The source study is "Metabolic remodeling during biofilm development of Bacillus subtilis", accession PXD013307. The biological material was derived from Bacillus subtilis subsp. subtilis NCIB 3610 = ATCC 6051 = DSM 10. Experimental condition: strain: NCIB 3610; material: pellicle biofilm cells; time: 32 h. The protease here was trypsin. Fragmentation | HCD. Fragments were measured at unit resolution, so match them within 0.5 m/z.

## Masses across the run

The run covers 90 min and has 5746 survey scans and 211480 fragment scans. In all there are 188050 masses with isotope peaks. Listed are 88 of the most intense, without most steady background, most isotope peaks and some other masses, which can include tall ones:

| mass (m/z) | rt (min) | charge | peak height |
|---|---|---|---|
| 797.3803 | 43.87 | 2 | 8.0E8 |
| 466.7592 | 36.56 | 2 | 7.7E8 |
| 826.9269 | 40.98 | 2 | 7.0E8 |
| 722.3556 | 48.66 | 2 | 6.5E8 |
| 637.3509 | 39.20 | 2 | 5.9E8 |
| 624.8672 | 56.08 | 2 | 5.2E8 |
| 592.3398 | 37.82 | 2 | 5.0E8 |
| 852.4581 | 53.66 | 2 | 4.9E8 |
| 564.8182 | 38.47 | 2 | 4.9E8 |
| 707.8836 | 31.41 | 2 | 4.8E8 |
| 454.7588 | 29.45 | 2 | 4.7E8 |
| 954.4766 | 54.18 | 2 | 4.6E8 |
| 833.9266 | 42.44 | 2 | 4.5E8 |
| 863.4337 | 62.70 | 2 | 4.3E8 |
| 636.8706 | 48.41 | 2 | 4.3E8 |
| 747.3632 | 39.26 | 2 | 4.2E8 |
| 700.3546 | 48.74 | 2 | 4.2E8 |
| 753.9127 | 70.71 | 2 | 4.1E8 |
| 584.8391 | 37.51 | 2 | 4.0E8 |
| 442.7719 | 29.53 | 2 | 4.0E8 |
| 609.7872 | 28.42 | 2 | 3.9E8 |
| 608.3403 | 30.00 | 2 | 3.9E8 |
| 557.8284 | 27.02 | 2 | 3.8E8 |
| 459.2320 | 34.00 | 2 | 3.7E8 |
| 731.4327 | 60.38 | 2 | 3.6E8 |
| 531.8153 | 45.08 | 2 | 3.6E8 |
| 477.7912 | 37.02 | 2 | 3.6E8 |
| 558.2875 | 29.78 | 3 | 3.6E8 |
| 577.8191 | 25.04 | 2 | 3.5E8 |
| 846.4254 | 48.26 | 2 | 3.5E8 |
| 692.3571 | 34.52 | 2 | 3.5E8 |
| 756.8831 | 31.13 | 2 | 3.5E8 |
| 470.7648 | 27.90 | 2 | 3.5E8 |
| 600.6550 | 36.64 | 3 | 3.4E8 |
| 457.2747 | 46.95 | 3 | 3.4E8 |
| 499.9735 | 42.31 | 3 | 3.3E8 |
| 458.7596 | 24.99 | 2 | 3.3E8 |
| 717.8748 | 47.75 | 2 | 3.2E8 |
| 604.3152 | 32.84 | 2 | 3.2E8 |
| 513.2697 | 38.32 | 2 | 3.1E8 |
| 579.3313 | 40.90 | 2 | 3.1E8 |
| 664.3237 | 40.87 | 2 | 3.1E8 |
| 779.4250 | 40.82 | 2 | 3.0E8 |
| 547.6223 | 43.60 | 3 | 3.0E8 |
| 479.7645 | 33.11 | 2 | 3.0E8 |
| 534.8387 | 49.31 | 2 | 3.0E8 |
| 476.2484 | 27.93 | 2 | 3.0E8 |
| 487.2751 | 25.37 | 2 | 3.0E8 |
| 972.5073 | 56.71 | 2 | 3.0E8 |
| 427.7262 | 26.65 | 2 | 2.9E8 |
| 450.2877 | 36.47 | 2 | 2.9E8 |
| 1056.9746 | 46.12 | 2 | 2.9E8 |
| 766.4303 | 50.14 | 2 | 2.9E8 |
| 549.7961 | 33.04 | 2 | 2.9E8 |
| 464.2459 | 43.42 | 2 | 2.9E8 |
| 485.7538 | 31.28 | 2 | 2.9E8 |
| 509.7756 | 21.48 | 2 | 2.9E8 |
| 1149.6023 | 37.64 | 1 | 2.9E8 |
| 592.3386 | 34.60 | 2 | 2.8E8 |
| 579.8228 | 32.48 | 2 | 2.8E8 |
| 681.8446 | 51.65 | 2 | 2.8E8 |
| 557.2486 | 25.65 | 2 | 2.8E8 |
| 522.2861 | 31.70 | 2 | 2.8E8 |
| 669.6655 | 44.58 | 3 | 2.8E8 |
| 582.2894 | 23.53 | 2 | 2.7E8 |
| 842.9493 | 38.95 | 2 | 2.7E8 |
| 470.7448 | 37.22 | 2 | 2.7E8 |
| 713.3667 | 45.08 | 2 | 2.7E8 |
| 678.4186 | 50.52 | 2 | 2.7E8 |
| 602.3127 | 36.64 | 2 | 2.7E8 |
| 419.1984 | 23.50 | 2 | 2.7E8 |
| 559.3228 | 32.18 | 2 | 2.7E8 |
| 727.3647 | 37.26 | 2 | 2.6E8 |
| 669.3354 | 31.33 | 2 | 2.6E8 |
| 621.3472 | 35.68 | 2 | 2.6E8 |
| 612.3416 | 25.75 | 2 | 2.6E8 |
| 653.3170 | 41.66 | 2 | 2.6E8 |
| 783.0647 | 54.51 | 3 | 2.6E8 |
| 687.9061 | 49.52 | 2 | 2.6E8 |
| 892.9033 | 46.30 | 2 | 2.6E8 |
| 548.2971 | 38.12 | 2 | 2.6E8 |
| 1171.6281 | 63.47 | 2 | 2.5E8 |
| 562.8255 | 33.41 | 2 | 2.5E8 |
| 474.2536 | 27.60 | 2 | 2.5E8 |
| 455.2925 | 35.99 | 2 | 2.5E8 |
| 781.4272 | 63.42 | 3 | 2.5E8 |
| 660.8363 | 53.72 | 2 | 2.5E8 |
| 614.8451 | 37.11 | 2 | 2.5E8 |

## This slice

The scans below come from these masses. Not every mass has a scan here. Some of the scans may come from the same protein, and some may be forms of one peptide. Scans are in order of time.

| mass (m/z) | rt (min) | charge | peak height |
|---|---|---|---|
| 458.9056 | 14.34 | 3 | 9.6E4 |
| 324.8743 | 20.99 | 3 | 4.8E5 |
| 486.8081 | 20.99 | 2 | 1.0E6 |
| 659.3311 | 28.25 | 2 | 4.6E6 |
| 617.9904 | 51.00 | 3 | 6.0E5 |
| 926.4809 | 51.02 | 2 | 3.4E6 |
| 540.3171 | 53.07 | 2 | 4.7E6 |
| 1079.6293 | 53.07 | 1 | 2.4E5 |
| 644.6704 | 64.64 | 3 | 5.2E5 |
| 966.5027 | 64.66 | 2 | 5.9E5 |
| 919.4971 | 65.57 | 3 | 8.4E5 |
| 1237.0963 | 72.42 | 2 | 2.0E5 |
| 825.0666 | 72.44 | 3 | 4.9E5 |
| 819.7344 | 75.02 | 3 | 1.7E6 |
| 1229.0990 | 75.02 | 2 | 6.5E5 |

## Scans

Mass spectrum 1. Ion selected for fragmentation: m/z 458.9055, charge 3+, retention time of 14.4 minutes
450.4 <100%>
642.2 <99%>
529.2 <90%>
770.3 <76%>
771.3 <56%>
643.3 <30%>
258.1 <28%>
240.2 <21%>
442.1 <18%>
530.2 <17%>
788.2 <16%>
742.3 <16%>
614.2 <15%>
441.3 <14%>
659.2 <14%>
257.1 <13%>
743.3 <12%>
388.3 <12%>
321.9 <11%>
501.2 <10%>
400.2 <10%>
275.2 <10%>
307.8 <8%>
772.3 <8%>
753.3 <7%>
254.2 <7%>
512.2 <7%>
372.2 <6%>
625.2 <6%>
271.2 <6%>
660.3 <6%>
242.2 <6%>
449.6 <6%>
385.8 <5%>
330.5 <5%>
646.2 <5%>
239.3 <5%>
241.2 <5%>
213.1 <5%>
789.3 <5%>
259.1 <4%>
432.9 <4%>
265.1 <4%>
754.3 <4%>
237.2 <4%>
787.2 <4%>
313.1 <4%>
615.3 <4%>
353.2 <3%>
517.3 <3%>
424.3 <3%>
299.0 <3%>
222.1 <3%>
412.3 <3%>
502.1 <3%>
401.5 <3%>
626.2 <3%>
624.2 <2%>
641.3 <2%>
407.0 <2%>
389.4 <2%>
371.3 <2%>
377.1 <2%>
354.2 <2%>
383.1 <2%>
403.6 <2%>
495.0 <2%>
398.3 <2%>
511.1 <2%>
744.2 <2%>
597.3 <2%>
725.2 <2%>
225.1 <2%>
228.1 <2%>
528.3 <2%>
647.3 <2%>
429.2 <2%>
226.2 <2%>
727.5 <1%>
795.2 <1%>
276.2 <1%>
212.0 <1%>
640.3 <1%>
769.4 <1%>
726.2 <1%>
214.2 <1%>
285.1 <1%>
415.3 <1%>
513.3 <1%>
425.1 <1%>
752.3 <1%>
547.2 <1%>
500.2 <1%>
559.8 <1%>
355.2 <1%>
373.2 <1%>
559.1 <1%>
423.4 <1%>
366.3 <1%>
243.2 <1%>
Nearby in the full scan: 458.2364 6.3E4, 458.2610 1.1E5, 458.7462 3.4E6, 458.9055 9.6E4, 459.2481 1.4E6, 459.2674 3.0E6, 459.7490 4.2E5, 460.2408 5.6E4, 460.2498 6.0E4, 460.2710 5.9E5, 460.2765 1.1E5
Candidates, best first: no peptide assigned

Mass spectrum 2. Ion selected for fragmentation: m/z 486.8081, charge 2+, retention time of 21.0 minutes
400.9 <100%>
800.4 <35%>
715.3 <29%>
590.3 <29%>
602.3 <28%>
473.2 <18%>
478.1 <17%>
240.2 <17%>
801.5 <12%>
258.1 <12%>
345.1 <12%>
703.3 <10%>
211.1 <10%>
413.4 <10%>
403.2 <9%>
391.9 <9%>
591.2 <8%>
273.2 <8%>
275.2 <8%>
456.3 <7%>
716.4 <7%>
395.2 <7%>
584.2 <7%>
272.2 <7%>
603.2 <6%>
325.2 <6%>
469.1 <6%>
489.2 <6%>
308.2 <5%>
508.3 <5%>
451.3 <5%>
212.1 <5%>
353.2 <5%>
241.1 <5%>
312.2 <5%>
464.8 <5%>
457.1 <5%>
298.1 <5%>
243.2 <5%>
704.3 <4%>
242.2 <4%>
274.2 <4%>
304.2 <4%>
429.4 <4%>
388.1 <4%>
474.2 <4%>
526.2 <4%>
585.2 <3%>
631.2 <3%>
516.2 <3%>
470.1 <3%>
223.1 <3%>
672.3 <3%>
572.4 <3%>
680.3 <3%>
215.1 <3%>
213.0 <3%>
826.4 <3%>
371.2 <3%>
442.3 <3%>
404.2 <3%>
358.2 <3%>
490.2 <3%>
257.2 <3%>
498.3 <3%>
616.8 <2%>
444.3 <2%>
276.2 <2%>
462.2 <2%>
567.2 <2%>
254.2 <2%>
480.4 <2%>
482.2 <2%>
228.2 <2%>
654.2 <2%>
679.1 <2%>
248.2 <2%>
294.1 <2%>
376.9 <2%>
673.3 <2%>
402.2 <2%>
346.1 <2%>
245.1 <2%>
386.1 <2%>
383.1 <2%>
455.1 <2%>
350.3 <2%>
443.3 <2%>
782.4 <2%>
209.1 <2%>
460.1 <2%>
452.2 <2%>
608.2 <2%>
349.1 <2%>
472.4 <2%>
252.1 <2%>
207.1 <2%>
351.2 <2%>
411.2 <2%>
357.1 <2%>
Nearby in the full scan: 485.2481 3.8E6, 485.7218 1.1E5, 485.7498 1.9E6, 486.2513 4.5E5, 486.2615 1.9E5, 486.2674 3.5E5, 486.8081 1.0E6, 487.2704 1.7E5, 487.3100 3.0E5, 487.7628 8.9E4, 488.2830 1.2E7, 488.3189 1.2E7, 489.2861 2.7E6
Candidates, best first:
1) ATPITTIKK, 0.98
Fragment ions: {"258.1": "y2-NH3", "275.2": "y2", "388.1": "y3", "391.9": "y7-H2O++", "400.9": "y7++", "478.1": "prec-H2O++", "489.2": "y4", "567.2": "b6-H2O", "590.3": "y5", "591.2": "y5 isotope", "680.3": "b7-H2O", "703.3": "y6", "704.3": "y6 isotope", "800.4": "y7", "801.5": "y7 isotope", "826.4": "b8"}

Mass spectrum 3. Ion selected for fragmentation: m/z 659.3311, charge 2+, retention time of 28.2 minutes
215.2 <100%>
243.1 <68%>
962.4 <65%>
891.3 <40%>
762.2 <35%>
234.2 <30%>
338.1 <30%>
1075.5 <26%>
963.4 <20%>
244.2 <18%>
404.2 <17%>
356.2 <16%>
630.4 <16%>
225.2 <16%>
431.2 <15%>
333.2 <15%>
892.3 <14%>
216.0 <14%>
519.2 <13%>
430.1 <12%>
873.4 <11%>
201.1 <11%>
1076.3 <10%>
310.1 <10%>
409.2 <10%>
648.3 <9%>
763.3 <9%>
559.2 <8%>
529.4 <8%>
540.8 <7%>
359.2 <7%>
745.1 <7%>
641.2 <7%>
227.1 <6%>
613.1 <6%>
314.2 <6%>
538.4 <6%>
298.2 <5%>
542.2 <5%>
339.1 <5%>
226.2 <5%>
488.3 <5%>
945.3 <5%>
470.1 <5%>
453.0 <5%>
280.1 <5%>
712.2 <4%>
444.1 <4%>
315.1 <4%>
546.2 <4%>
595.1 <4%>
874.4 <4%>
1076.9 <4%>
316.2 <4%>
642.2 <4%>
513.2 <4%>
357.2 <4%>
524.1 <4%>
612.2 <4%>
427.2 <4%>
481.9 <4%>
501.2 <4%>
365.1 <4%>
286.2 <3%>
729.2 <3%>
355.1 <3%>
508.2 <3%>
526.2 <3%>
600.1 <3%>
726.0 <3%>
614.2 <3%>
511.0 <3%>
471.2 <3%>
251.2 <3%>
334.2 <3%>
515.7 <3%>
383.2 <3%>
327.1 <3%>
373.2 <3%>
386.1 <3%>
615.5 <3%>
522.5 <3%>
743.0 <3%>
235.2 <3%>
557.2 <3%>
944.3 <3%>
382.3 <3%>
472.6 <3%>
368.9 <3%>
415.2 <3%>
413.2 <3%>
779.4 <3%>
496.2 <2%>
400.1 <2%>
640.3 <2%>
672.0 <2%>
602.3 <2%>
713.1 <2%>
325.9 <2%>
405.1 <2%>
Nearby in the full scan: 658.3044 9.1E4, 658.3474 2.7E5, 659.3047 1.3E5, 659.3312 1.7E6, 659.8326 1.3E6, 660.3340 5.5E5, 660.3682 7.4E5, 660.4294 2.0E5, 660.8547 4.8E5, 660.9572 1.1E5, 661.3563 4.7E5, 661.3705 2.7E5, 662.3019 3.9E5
Candidates, best first:
1) ELLAENEDAVSK, 0.99
Fragment ions: {"215.2": "a2", "225.2": "b2-H2O", "234.2": "y2", "243.1": "b2", "333.2": "y3", "338.1": "b3-H2O", "356.2": "b3", "357.2": "b3 isotope", "404.2": "y4", "405.1": "y4 isotope", "409.2": "b4-H2O", "427.2": "b4", "501.2": "y5-H2O", "519.2": "y5", "648.3": "y6", "762.2": "y7", "763.3": "y7 isotope", "873.4": "y8-H2O", "891.3": "y8", "892.3": "y8 isotope", "962.4": "y9", "963.4": "y9 isotope", "1075.5": "y10", "1076.3": "y10 isotope"}

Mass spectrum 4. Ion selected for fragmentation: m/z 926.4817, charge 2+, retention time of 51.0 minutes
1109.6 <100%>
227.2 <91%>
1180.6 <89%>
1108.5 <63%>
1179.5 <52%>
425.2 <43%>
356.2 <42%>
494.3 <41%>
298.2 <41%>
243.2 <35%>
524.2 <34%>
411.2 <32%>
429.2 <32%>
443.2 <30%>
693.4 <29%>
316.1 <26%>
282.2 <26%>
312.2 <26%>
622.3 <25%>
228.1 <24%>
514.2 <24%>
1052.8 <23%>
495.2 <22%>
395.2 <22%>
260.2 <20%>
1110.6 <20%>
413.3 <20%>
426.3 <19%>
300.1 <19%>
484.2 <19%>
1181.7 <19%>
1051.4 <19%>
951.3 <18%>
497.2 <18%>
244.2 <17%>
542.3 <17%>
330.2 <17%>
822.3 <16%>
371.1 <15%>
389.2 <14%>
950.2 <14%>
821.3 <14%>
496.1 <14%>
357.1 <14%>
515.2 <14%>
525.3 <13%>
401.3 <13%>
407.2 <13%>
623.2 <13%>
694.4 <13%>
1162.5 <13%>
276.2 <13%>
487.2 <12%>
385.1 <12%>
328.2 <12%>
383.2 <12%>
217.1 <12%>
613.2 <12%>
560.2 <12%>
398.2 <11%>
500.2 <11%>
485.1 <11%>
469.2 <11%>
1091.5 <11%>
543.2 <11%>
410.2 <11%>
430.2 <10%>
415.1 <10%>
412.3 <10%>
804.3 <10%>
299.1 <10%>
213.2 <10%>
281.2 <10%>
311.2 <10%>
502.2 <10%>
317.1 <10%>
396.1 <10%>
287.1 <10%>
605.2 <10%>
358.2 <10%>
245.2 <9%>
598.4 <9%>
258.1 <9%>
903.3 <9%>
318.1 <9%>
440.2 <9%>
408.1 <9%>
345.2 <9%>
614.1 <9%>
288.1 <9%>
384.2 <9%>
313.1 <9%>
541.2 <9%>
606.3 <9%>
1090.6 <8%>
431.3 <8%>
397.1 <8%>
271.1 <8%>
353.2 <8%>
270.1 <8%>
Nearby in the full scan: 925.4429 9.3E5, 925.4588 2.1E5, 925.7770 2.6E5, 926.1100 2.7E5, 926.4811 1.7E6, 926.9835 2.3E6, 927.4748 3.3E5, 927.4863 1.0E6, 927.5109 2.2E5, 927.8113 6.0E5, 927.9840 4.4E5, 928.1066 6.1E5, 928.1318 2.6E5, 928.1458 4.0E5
Candidates, best first:
1) LLESVMAGTEQAQSFLK, 0.99
Fragment ions: {"227.2": "b2", "260.2": "y2", "328.2": "a3", "356.2": "b3", "357.1": "b3 isotope", "389.2": "y3-H2O", "407.2": "y3", "425.2": "b4-H2O", "443.2": "b4", "494.3": "y4", "514.2": "a5", "524.2": "b5-H2O", "525.3": "b5-H2O isotope", "542.3": "b5", "622.3": "y5", "623.2": "y5 isotope", "693.4": "y6", "694.4": "y6 isotope", "821.3": "y7", "1051.4": "y9", "1090.6": "y10-H2O", "1091.5": "y10-NH3", "1108.5": "y10", "1162.5": "y11-NH3", "1179.5": "y11"}

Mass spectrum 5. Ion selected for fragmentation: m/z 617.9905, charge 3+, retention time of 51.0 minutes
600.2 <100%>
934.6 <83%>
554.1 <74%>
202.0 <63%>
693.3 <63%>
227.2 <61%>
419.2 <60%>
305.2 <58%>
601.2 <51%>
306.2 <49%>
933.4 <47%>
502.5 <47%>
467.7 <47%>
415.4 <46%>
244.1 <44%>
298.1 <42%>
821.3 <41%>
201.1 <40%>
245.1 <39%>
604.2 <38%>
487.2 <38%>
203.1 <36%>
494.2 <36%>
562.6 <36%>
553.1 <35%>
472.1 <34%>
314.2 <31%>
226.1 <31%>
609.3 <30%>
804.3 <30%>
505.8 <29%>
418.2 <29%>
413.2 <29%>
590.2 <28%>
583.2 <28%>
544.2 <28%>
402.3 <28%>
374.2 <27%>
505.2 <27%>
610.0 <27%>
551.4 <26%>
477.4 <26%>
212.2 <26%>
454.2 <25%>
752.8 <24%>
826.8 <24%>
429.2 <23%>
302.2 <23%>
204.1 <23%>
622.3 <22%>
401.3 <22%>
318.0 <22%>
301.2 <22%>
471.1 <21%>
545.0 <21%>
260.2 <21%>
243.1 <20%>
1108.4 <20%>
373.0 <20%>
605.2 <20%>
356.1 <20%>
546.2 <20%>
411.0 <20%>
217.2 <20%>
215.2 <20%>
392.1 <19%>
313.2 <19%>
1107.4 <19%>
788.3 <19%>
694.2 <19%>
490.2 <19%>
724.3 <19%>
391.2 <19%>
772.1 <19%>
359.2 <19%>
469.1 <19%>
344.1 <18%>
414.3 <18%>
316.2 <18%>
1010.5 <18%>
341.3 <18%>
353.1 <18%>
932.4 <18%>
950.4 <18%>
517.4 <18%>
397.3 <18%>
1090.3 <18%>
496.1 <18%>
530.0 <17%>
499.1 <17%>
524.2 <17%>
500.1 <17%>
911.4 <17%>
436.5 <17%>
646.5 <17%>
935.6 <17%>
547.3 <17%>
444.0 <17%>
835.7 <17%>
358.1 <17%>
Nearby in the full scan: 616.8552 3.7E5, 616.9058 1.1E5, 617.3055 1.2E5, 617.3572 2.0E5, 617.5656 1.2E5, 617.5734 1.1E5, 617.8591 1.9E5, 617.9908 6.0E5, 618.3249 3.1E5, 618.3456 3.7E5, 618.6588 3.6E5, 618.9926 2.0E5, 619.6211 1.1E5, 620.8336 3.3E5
The same neutral mass as scan 4, at another charge and at about the same time. Recurring here: scan 4's b2, b3, y2, y4, y5, y6, y7 and y10.
Candidates, best first:
1) LLESVMAGTEQAQSFLK, 0.99
Fragment ions: {"227.2": "b2", "260.2": "y2", "356.1": "b3", "401.3": "b8++", "494.2": "y4", "524.2": "b5-H2O", "590.2": "y11++", "622.3": "y5", "693.3": "y6", "694.2": "y6 isotope", "804.3": "y7-NH3 or y15-H2O++", "821.3": "y7", "950.4": "y8", "1108.4": "y10"}

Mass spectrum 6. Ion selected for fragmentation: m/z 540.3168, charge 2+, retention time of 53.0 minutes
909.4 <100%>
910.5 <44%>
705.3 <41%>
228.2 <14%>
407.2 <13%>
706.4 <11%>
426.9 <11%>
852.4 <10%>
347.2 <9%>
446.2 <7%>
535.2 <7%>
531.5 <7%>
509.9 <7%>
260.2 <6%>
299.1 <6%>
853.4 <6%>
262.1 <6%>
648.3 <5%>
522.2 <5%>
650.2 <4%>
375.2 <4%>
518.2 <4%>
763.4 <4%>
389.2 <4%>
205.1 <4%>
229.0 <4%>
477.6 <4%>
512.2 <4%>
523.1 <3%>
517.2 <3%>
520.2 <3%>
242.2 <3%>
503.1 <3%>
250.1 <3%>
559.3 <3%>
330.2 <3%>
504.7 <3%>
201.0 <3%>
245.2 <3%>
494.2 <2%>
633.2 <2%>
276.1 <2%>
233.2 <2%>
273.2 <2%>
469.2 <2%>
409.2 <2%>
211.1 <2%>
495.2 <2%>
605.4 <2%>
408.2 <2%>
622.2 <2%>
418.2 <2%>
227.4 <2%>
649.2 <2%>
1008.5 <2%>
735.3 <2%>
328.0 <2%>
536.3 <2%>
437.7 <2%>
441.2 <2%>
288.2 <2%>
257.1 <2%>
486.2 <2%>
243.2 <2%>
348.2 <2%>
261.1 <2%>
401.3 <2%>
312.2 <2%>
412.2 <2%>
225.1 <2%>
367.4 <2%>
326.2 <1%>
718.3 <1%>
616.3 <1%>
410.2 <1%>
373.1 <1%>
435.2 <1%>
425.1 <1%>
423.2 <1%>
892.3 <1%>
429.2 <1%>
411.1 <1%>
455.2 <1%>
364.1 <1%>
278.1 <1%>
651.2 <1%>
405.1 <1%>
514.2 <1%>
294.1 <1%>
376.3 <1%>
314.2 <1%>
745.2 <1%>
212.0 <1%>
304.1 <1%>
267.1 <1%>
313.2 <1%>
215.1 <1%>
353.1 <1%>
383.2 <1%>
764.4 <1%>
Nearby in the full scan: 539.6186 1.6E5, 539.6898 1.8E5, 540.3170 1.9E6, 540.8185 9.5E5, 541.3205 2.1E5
Candidates, best first:
1) AVGFGLQFLK, 0.99
Fragment ions: {"228.2": "b3", "242.2": "y2-H2O", "260.2": "y2", "347.2": "a4", "375.2": "b4", "376.3": "b4 isotope", "389.2": "y3-H2O", "407.2": "y3", "408.2": "y3 isotope", "426.9": "y7++", "535.2": "y4", "536.3": "y4 isotope", "648.3": "y5", "649.2": "y5 isotope", "705.3": "y6", "706.4": "y6 isotope", "852.4": "y7", "853.4": "y7 isotope", "909.4": "y8", "910.5": "y8 isotope", "1008.5": "y9"}

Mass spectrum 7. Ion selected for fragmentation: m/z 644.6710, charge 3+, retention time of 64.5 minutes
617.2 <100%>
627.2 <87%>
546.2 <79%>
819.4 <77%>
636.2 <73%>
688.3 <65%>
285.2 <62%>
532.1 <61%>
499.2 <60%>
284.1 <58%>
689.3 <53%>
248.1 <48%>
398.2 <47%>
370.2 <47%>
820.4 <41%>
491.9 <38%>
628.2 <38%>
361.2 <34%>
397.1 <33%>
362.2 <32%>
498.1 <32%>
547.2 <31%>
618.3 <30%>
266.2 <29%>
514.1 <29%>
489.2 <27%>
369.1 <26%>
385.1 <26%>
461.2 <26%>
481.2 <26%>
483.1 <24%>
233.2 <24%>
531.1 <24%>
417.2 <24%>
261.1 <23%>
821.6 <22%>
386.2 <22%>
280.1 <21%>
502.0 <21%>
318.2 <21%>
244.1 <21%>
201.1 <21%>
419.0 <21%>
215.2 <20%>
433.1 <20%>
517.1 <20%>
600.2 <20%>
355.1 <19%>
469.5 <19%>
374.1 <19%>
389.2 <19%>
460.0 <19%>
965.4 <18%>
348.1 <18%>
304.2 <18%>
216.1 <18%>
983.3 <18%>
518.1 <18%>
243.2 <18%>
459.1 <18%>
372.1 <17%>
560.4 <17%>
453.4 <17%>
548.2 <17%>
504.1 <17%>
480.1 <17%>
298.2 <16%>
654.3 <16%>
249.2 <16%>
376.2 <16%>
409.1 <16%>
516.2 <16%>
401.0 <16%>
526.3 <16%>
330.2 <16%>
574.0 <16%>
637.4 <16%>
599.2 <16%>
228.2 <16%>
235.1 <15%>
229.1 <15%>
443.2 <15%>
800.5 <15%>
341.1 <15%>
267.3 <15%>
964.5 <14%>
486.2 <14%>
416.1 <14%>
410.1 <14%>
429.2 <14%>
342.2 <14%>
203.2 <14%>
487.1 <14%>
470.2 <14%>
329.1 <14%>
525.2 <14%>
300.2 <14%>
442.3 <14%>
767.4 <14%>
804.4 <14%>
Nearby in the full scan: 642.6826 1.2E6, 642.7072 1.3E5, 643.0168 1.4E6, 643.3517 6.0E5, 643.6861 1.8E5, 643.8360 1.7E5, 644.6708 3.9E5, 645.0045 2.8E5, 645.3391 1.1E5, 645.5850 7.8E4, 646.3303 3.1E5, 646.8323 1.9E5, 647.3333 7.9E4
Candidates, best first:
1) EPVTNLINTMMAAGGALTK, 0.99
Fragment ions: {"248.1": "y2", "361.2": "y3", "409.1": "b4-H2O", "489.2": "y5", "491.9": "b9++", "526.3": "y11++", "546.2": "y6", "547.2": "y6 isotope", "617.2": "y7", "618.3": "y7 isotope", "654.3": "b6", "688.3": "y8", "767.4": "b7", "819.4": "y9", "820.4": "y9 isotope"}

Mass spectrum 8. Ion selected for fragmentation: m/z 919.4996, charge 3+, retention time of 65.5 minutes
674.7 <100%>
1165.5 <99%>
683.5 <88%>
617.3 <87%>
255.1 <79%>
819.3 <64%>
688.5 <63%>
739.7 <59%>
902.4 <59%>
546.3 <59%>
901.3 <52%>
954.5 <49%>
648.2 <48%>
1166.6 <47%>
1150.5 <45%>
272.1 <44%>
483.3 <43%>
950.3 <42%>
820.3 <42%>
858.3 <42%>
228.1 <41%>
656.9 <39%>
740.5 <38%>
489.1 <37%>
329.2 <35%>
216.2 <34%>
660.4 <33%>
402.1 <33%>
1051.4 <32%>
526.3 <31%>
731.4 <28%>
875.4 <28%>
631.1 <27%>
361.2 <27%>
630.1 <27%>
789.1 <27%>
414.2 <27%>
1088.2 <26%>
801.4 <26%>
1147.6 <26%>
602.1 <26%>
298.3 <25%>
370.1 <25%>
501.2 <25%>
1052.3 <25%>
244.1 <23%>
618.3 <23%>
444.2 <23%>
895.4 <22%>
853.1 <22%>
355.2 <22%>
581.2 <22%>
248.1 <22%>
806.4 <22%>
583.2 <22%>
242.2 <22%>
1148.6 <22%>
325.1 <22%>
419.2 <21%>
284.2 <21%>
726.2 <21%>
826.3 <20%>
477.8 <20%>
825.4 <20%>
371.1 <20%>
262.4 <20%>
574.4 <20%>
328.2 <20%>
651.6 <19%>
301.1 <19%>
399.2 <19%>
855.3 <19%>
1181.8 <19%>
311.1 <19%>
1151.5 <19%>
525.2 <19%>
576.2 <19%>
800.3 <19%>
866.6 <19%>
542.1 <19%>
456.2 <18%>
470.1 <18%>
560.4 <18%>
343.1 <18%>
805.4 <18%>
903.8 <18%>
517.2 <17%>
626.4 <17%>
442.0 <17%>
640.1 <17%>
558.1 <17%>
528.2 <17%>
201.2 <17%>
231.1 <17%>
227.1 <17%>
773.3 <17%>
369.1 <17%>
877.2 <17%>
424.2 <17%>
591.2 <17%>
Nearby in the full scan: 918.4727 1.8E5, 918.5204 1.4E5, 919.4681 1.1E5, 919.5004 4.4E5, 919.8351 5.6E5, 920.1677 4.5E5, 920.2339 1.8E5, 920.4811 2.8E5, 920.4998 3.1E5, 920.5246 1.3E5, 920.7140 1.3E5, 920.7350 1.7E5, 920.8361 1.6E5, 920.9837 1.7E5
Compared with scan 7, the neutral mass is about 824.49 Da heavier. Recurring here: scan 7's y2, y3, y5, y6, y7, y8 and y9.
Candidates, best first:
1) IALGQVSREPVTNLINTMMAAGGALTK, 0.99
Fragment ions: {"231.1": "y2-NH3", "248.1": "y2", "298.3": "b3", "355.2": "b4", "361.2": "y3", "414.2": "y4-H2O", "477.8": "b9++", "483.3": "b5", "489.1": "y5", "526.3": "b10++ or y11++", "546.3": "y6", "617.3": "y7", "618.3": "y7 isotope", "626.4": "b12++", "683.5": "b13++", "688.5": "y8", "739.7": "b14++", "801.4": "y9-H2O or y23+++", "819.3": "y9", "820.3": "y9 isotope", "825.4": "b8", "858.3": "y25+++", "902.4": "y18++", "950.3": "y10", "954.5": "b9", "1051.4": "y11", "1052.3": "y11 isotope", "1088.2": "y21++", "1150.5": "b11", "1151.5": "b11 isotope", "1165.5": "y12", "1166.6": "y12 isotope"}

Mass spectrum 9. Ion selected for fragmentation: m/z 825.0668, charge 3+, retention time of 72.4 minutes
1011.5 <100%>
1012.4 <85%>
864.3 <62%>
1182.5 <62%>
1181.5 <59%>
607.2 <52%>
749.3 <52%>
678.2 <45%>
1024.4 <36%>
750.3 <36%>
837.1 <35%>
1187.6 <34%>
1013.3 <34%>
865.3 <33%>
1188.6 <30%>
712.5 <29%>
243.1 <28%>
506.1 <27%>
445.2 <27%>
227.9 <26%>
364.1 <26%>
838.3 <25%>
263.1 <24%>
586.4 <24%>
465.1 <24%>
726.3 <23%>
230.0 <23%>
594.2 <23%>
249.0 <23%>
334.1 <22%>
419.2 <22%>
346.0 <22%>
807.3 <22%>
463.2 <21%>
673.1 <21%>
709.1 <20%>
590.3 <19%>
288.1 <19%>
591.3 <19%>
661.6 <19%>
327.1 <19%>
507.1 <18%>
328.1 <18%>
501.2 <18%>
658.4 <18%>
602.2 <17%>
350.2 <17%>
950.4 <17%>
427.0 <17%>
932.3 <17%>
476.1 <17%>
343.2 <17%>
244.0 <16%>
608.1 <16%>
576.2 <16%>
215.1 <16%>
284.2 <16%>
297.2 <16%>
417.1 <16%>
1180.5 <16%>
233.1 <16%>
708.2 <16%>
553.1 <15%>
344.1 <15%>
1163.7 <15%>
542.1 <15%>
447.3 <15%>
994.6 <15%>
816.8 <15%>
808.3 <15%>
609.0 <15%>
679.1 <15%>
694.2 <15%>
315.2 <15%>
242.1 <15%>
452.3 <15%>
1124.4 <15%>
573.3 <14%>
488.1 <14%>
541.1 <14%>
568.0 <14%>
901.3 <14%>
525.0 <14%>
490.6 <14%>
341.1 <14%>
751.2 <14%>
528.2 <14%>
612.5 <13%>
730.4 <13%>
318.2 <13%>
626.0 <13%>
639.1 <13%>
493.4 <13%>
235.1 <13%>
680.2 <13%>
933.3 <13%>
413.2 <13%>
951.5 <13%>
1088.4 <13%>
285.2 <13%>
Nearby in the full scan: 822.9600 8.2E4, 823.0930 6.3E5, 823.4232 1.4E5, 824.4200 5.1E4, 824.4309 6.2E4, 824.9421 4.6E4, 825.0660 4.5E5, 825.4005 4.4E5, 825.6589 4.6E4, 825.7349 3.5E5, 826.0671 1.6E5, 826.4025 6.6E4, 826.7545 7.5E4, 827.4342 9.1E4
Candidates, best first:
1) TM(ox)TLMNELNDLGIFDAATSMLR, 0.60
2) TMTLM(ox)NELNDLGIFDAATSMLR, 0.35
Fragment ions under the best match: {"249.0": "b2", "288.1": "y2", "419.2": "y3", "463.2": "b4", "488.1": "y4-H2O", "506.1": "y4", "576.2": "b5-H2O", "594.2": "b5", "607.2": "y5", "608.1": "y5 isotope", "678.2": "y6", "679.1": "y6 isotope", "708.2": "b6", "749.3": "y7", "837.1": "b7", "838.3": "b7 isotope", "864.3": "y8", "865.3": "y8 isotope", "932.3": "b8-H2O", "950.4": "b8", "951.5": "b8 isotope", "1011.5": "y9", "1124.4": "y10", "1181.5": "y11"}

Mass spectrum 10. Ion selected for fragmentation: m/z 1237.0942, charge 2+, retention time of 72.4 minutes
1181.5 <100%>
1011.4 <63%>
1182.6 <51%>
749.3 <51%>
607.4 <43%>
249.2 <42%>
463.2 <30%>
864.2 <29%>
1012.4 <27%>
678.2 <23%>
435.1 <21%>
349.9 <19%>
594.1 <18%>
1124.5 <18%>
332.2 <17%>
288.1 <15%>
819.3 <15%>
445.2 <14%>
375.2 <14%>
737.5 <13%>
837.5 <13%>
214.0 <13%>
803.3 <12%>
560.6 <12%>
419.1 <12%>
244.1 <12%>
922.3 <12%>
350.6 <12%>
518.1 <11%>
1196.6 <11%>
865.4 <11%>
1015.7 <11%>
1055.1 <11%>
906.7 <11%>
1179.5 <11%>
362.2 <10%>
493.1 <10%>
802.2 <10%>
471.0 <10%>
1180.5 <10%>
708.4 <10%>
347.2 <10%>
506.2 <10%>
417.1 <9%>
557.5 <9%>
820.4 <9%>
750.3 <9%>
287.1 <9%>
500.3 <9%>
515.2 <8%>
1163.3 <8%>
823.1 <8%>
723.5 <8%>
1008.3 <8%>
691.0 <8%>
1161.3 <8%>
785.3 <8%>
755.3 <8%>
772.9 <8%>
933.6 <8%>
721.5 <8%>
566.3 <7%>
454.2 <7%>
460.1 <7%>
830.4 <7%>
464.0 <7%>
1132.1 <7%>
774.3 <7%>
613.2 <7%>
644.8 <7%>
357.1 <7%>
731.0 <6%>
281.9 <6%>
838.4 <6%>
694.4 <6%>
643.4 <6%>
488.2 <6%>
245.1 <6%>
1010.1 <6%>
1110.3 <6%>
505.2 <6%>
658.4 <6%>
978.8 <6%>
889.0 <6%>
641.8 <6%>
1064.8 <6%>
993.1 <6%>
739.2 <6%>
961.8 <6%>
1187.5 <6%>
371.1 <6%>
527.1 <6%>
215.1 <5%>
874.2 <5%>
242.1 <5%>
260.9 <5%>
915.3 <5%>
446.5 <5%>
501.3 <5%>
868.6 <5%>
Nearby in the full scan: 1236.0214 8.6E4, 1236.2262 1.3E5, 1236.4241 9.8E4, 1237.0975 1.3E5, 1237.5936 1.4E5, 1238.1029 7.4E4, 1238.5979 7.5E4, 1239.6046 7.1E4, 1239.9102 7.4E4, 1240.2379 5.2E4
Candidates, best first:
1) TM(ox)TLMNELNDLGIFDAATSMLR, 0.99
Fragment ions: {"249.2": "b2", "288.1": "y2", "332.2": "b3-H2O", "349.9": "b3", "419.1": "y3", "435.1": "a4", "445.2": "b4-H2O", "463.2": "b4", "464.0": "b4 isotope", "488.2": "y4-H2O", "506.2": "y4", "566.3": "a5", "594.1": "b5", "607.4": "y5", "678.2": "y6", "708.4": "b6", "749.3": "y7", "750.3": "y7 isotope", "819.3": "b7-H2O", "820.4": "b7-H2O isotope", "837.5": "b7", "838.4": "b7 isotope", "864.2": "y8", "865.4": "y8 isotope", "922.3": "a8", "1011.4": "y9", "1012.4": "y9 isotope", "1124.5": "y10", "1161.3": "b10-H2O", "1179.5": "b10", "1181.5": "y11", "1182.6": "y11 isotope"}

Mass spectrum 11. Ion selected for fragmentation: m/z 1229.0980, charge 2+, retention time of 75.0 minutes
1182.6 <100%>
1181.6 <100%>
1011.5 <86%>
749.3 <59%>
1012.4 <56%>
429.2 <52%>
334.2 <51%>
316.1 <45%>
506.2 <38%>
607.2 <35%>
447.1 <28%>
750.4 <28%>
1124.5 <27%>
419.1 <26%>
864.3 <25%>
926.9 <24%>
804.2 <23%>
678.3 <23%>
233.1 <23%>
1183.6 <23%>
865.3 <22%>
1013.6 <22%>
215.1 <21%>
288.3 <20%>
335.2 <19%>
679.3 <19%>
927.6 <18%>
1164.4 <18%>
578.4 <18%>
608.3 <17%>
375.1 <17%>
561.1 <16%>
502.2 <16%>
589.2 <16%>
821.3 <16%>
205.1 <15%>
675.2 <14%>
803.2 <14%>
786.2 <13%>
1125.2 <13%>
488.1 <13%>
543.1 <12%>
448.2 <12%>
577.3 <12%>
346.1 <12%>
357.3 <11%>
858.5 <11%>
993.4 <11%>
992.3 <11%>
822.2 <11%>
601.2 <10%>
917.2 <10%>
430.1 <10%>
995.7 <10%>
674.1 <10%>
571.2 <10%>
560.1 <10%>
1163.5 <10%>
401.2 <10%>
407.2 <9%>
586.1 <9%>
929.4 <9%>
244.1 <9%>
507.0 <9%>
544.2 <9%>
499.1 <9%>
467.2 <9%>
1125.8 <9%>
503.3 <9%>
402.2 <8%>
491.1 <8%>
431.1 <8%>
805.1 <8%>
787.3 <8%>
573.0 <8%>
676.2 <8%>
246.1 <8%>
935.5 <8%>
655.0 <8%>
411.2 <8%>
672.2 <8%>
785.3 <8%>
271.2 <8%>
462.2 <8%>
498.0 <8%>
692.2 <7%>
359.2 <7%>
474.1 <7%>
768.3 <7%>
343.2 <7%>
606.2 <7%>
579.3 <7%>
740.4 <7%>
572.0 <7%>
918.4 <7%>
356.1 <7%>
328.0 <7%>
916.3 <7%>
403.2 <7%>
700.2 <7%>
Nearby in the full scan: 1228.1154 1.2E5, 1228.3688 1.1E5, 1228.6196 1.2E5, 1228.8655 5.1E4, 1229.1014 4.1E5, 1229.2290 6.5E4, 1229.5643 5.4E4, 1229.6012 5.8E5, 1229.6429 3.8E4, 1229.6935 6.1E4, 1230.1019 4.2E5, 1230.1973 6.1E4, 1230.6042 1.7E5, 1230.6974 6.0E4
Compared with scan 10, the neutral mass is about 15.99 Da lighter. Recurring here: scan 10's y4, y5, y6, y7, y8, y9, y10 and y11. Shifted by that mass: scan 10's b2 to 233.1, b3 to 334.2, b4 to 447.1, b5 to 578.4, b6 to 692.2.
Candidates, best first:
1) TMTLMNELNDLGIFDAATSMLR, 0.99
Fragment ions: {"205.1": "a2", "215.1": "b2-H2O", "233.1": "b2", "271.2": "y2-NH3", "288.3": "y2", "316.1": "b3-H2O", "334.2": "b3", "401.2": "y3-H2O", "419.1": "y3", "429.2": "b4-H2O", "430.1": "b4-H2O isotope", "447.1": "b4", "448.2": "b4 isotope", "506.2": "y4", "507.0": "y4 isotope", "560.1": "b5-H2O", "578.4": "b5", "579.3": "b5 isotope", "607.2": "y5", "608.3": "y5 isotope", "674.1": "b6-H2O", "675.2": "b6-NH3", "676.2": "b6-NH3 isotope", "678.3": "y6", "692.2": "b6", "749.3": "y7", "750.4": "y7 isotope", "803.2": "b7-H2O", "804.2": "b7-NH3", "805.1": "b7-NH3 isotope", "821.3": "b7", "822.2": "b7 isotope", "864.3": "y8", "916.3": "b8-H2O", "917.2": "b8-NH3", "918.4": "b8-NH3 isotope", "993.4": "y9-H2O", "1011.5": "y9", "1012.4": "y9 isotope", "1124.5": "y10", "1163.5": "b10", "1181.6": "y11"}

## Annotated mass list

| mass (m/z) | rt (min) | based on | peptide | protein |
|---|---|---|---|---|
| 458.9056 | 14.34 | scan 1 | no label | - |
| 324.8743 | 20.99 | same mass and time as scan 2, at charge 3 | ATPITTIKK | yrhD |
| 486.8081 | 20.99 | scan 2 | ATPITTIKK | yrhD |
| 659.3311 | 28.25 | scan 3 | ELLAENEDAVSK | yrhD |
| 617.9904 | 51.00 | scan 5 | LLESVMAGTEQAQSFLK | yrhD |
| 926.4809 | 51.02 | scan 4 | LLESVMAGTEQAQSFLK | yrhD |
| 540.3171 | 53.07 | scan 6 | AVGFGLQFLK | yrhD |
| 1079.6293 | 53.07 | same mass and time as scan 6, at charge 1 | AVGFGLQFLK | yrhD |
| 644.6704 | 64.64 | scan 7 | EPVTNLINTMMAAGGALTK | yrhD |
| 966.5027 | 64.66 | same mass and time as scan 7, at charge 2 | EPVTNLINTMMAAGGALTK | yrhD |
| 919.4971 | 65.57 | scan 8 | IALGQVSREPVTNLINTMMAAGGALTK | yrhD |
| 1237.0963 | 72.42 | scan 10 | TM(ox)TLMNELNDLGIFDAATSMLR | yrhD |
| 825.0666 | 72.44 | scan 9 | TM(ox)TLMNELNDLGIFDAATSMLR (site uncertain) | yrhD |
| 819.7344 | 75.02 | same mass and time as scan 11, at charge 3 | TMTLMNELNDLGIFDAATSMLR | yrhD |
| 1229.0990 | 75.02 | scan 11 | TMTLMNELNDLGIFDAATSMLR | yrhD |

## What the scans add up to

- Scans 2, 3, 4, 5, 6, 7, 8, 9, 10 and 11: 7 peptides of Uncharacterized protein YrhD (yrhD, O05396). These scans cover residues 2-10, 28-61, 69-95, 104-120 and 142-151 of its 160 residues.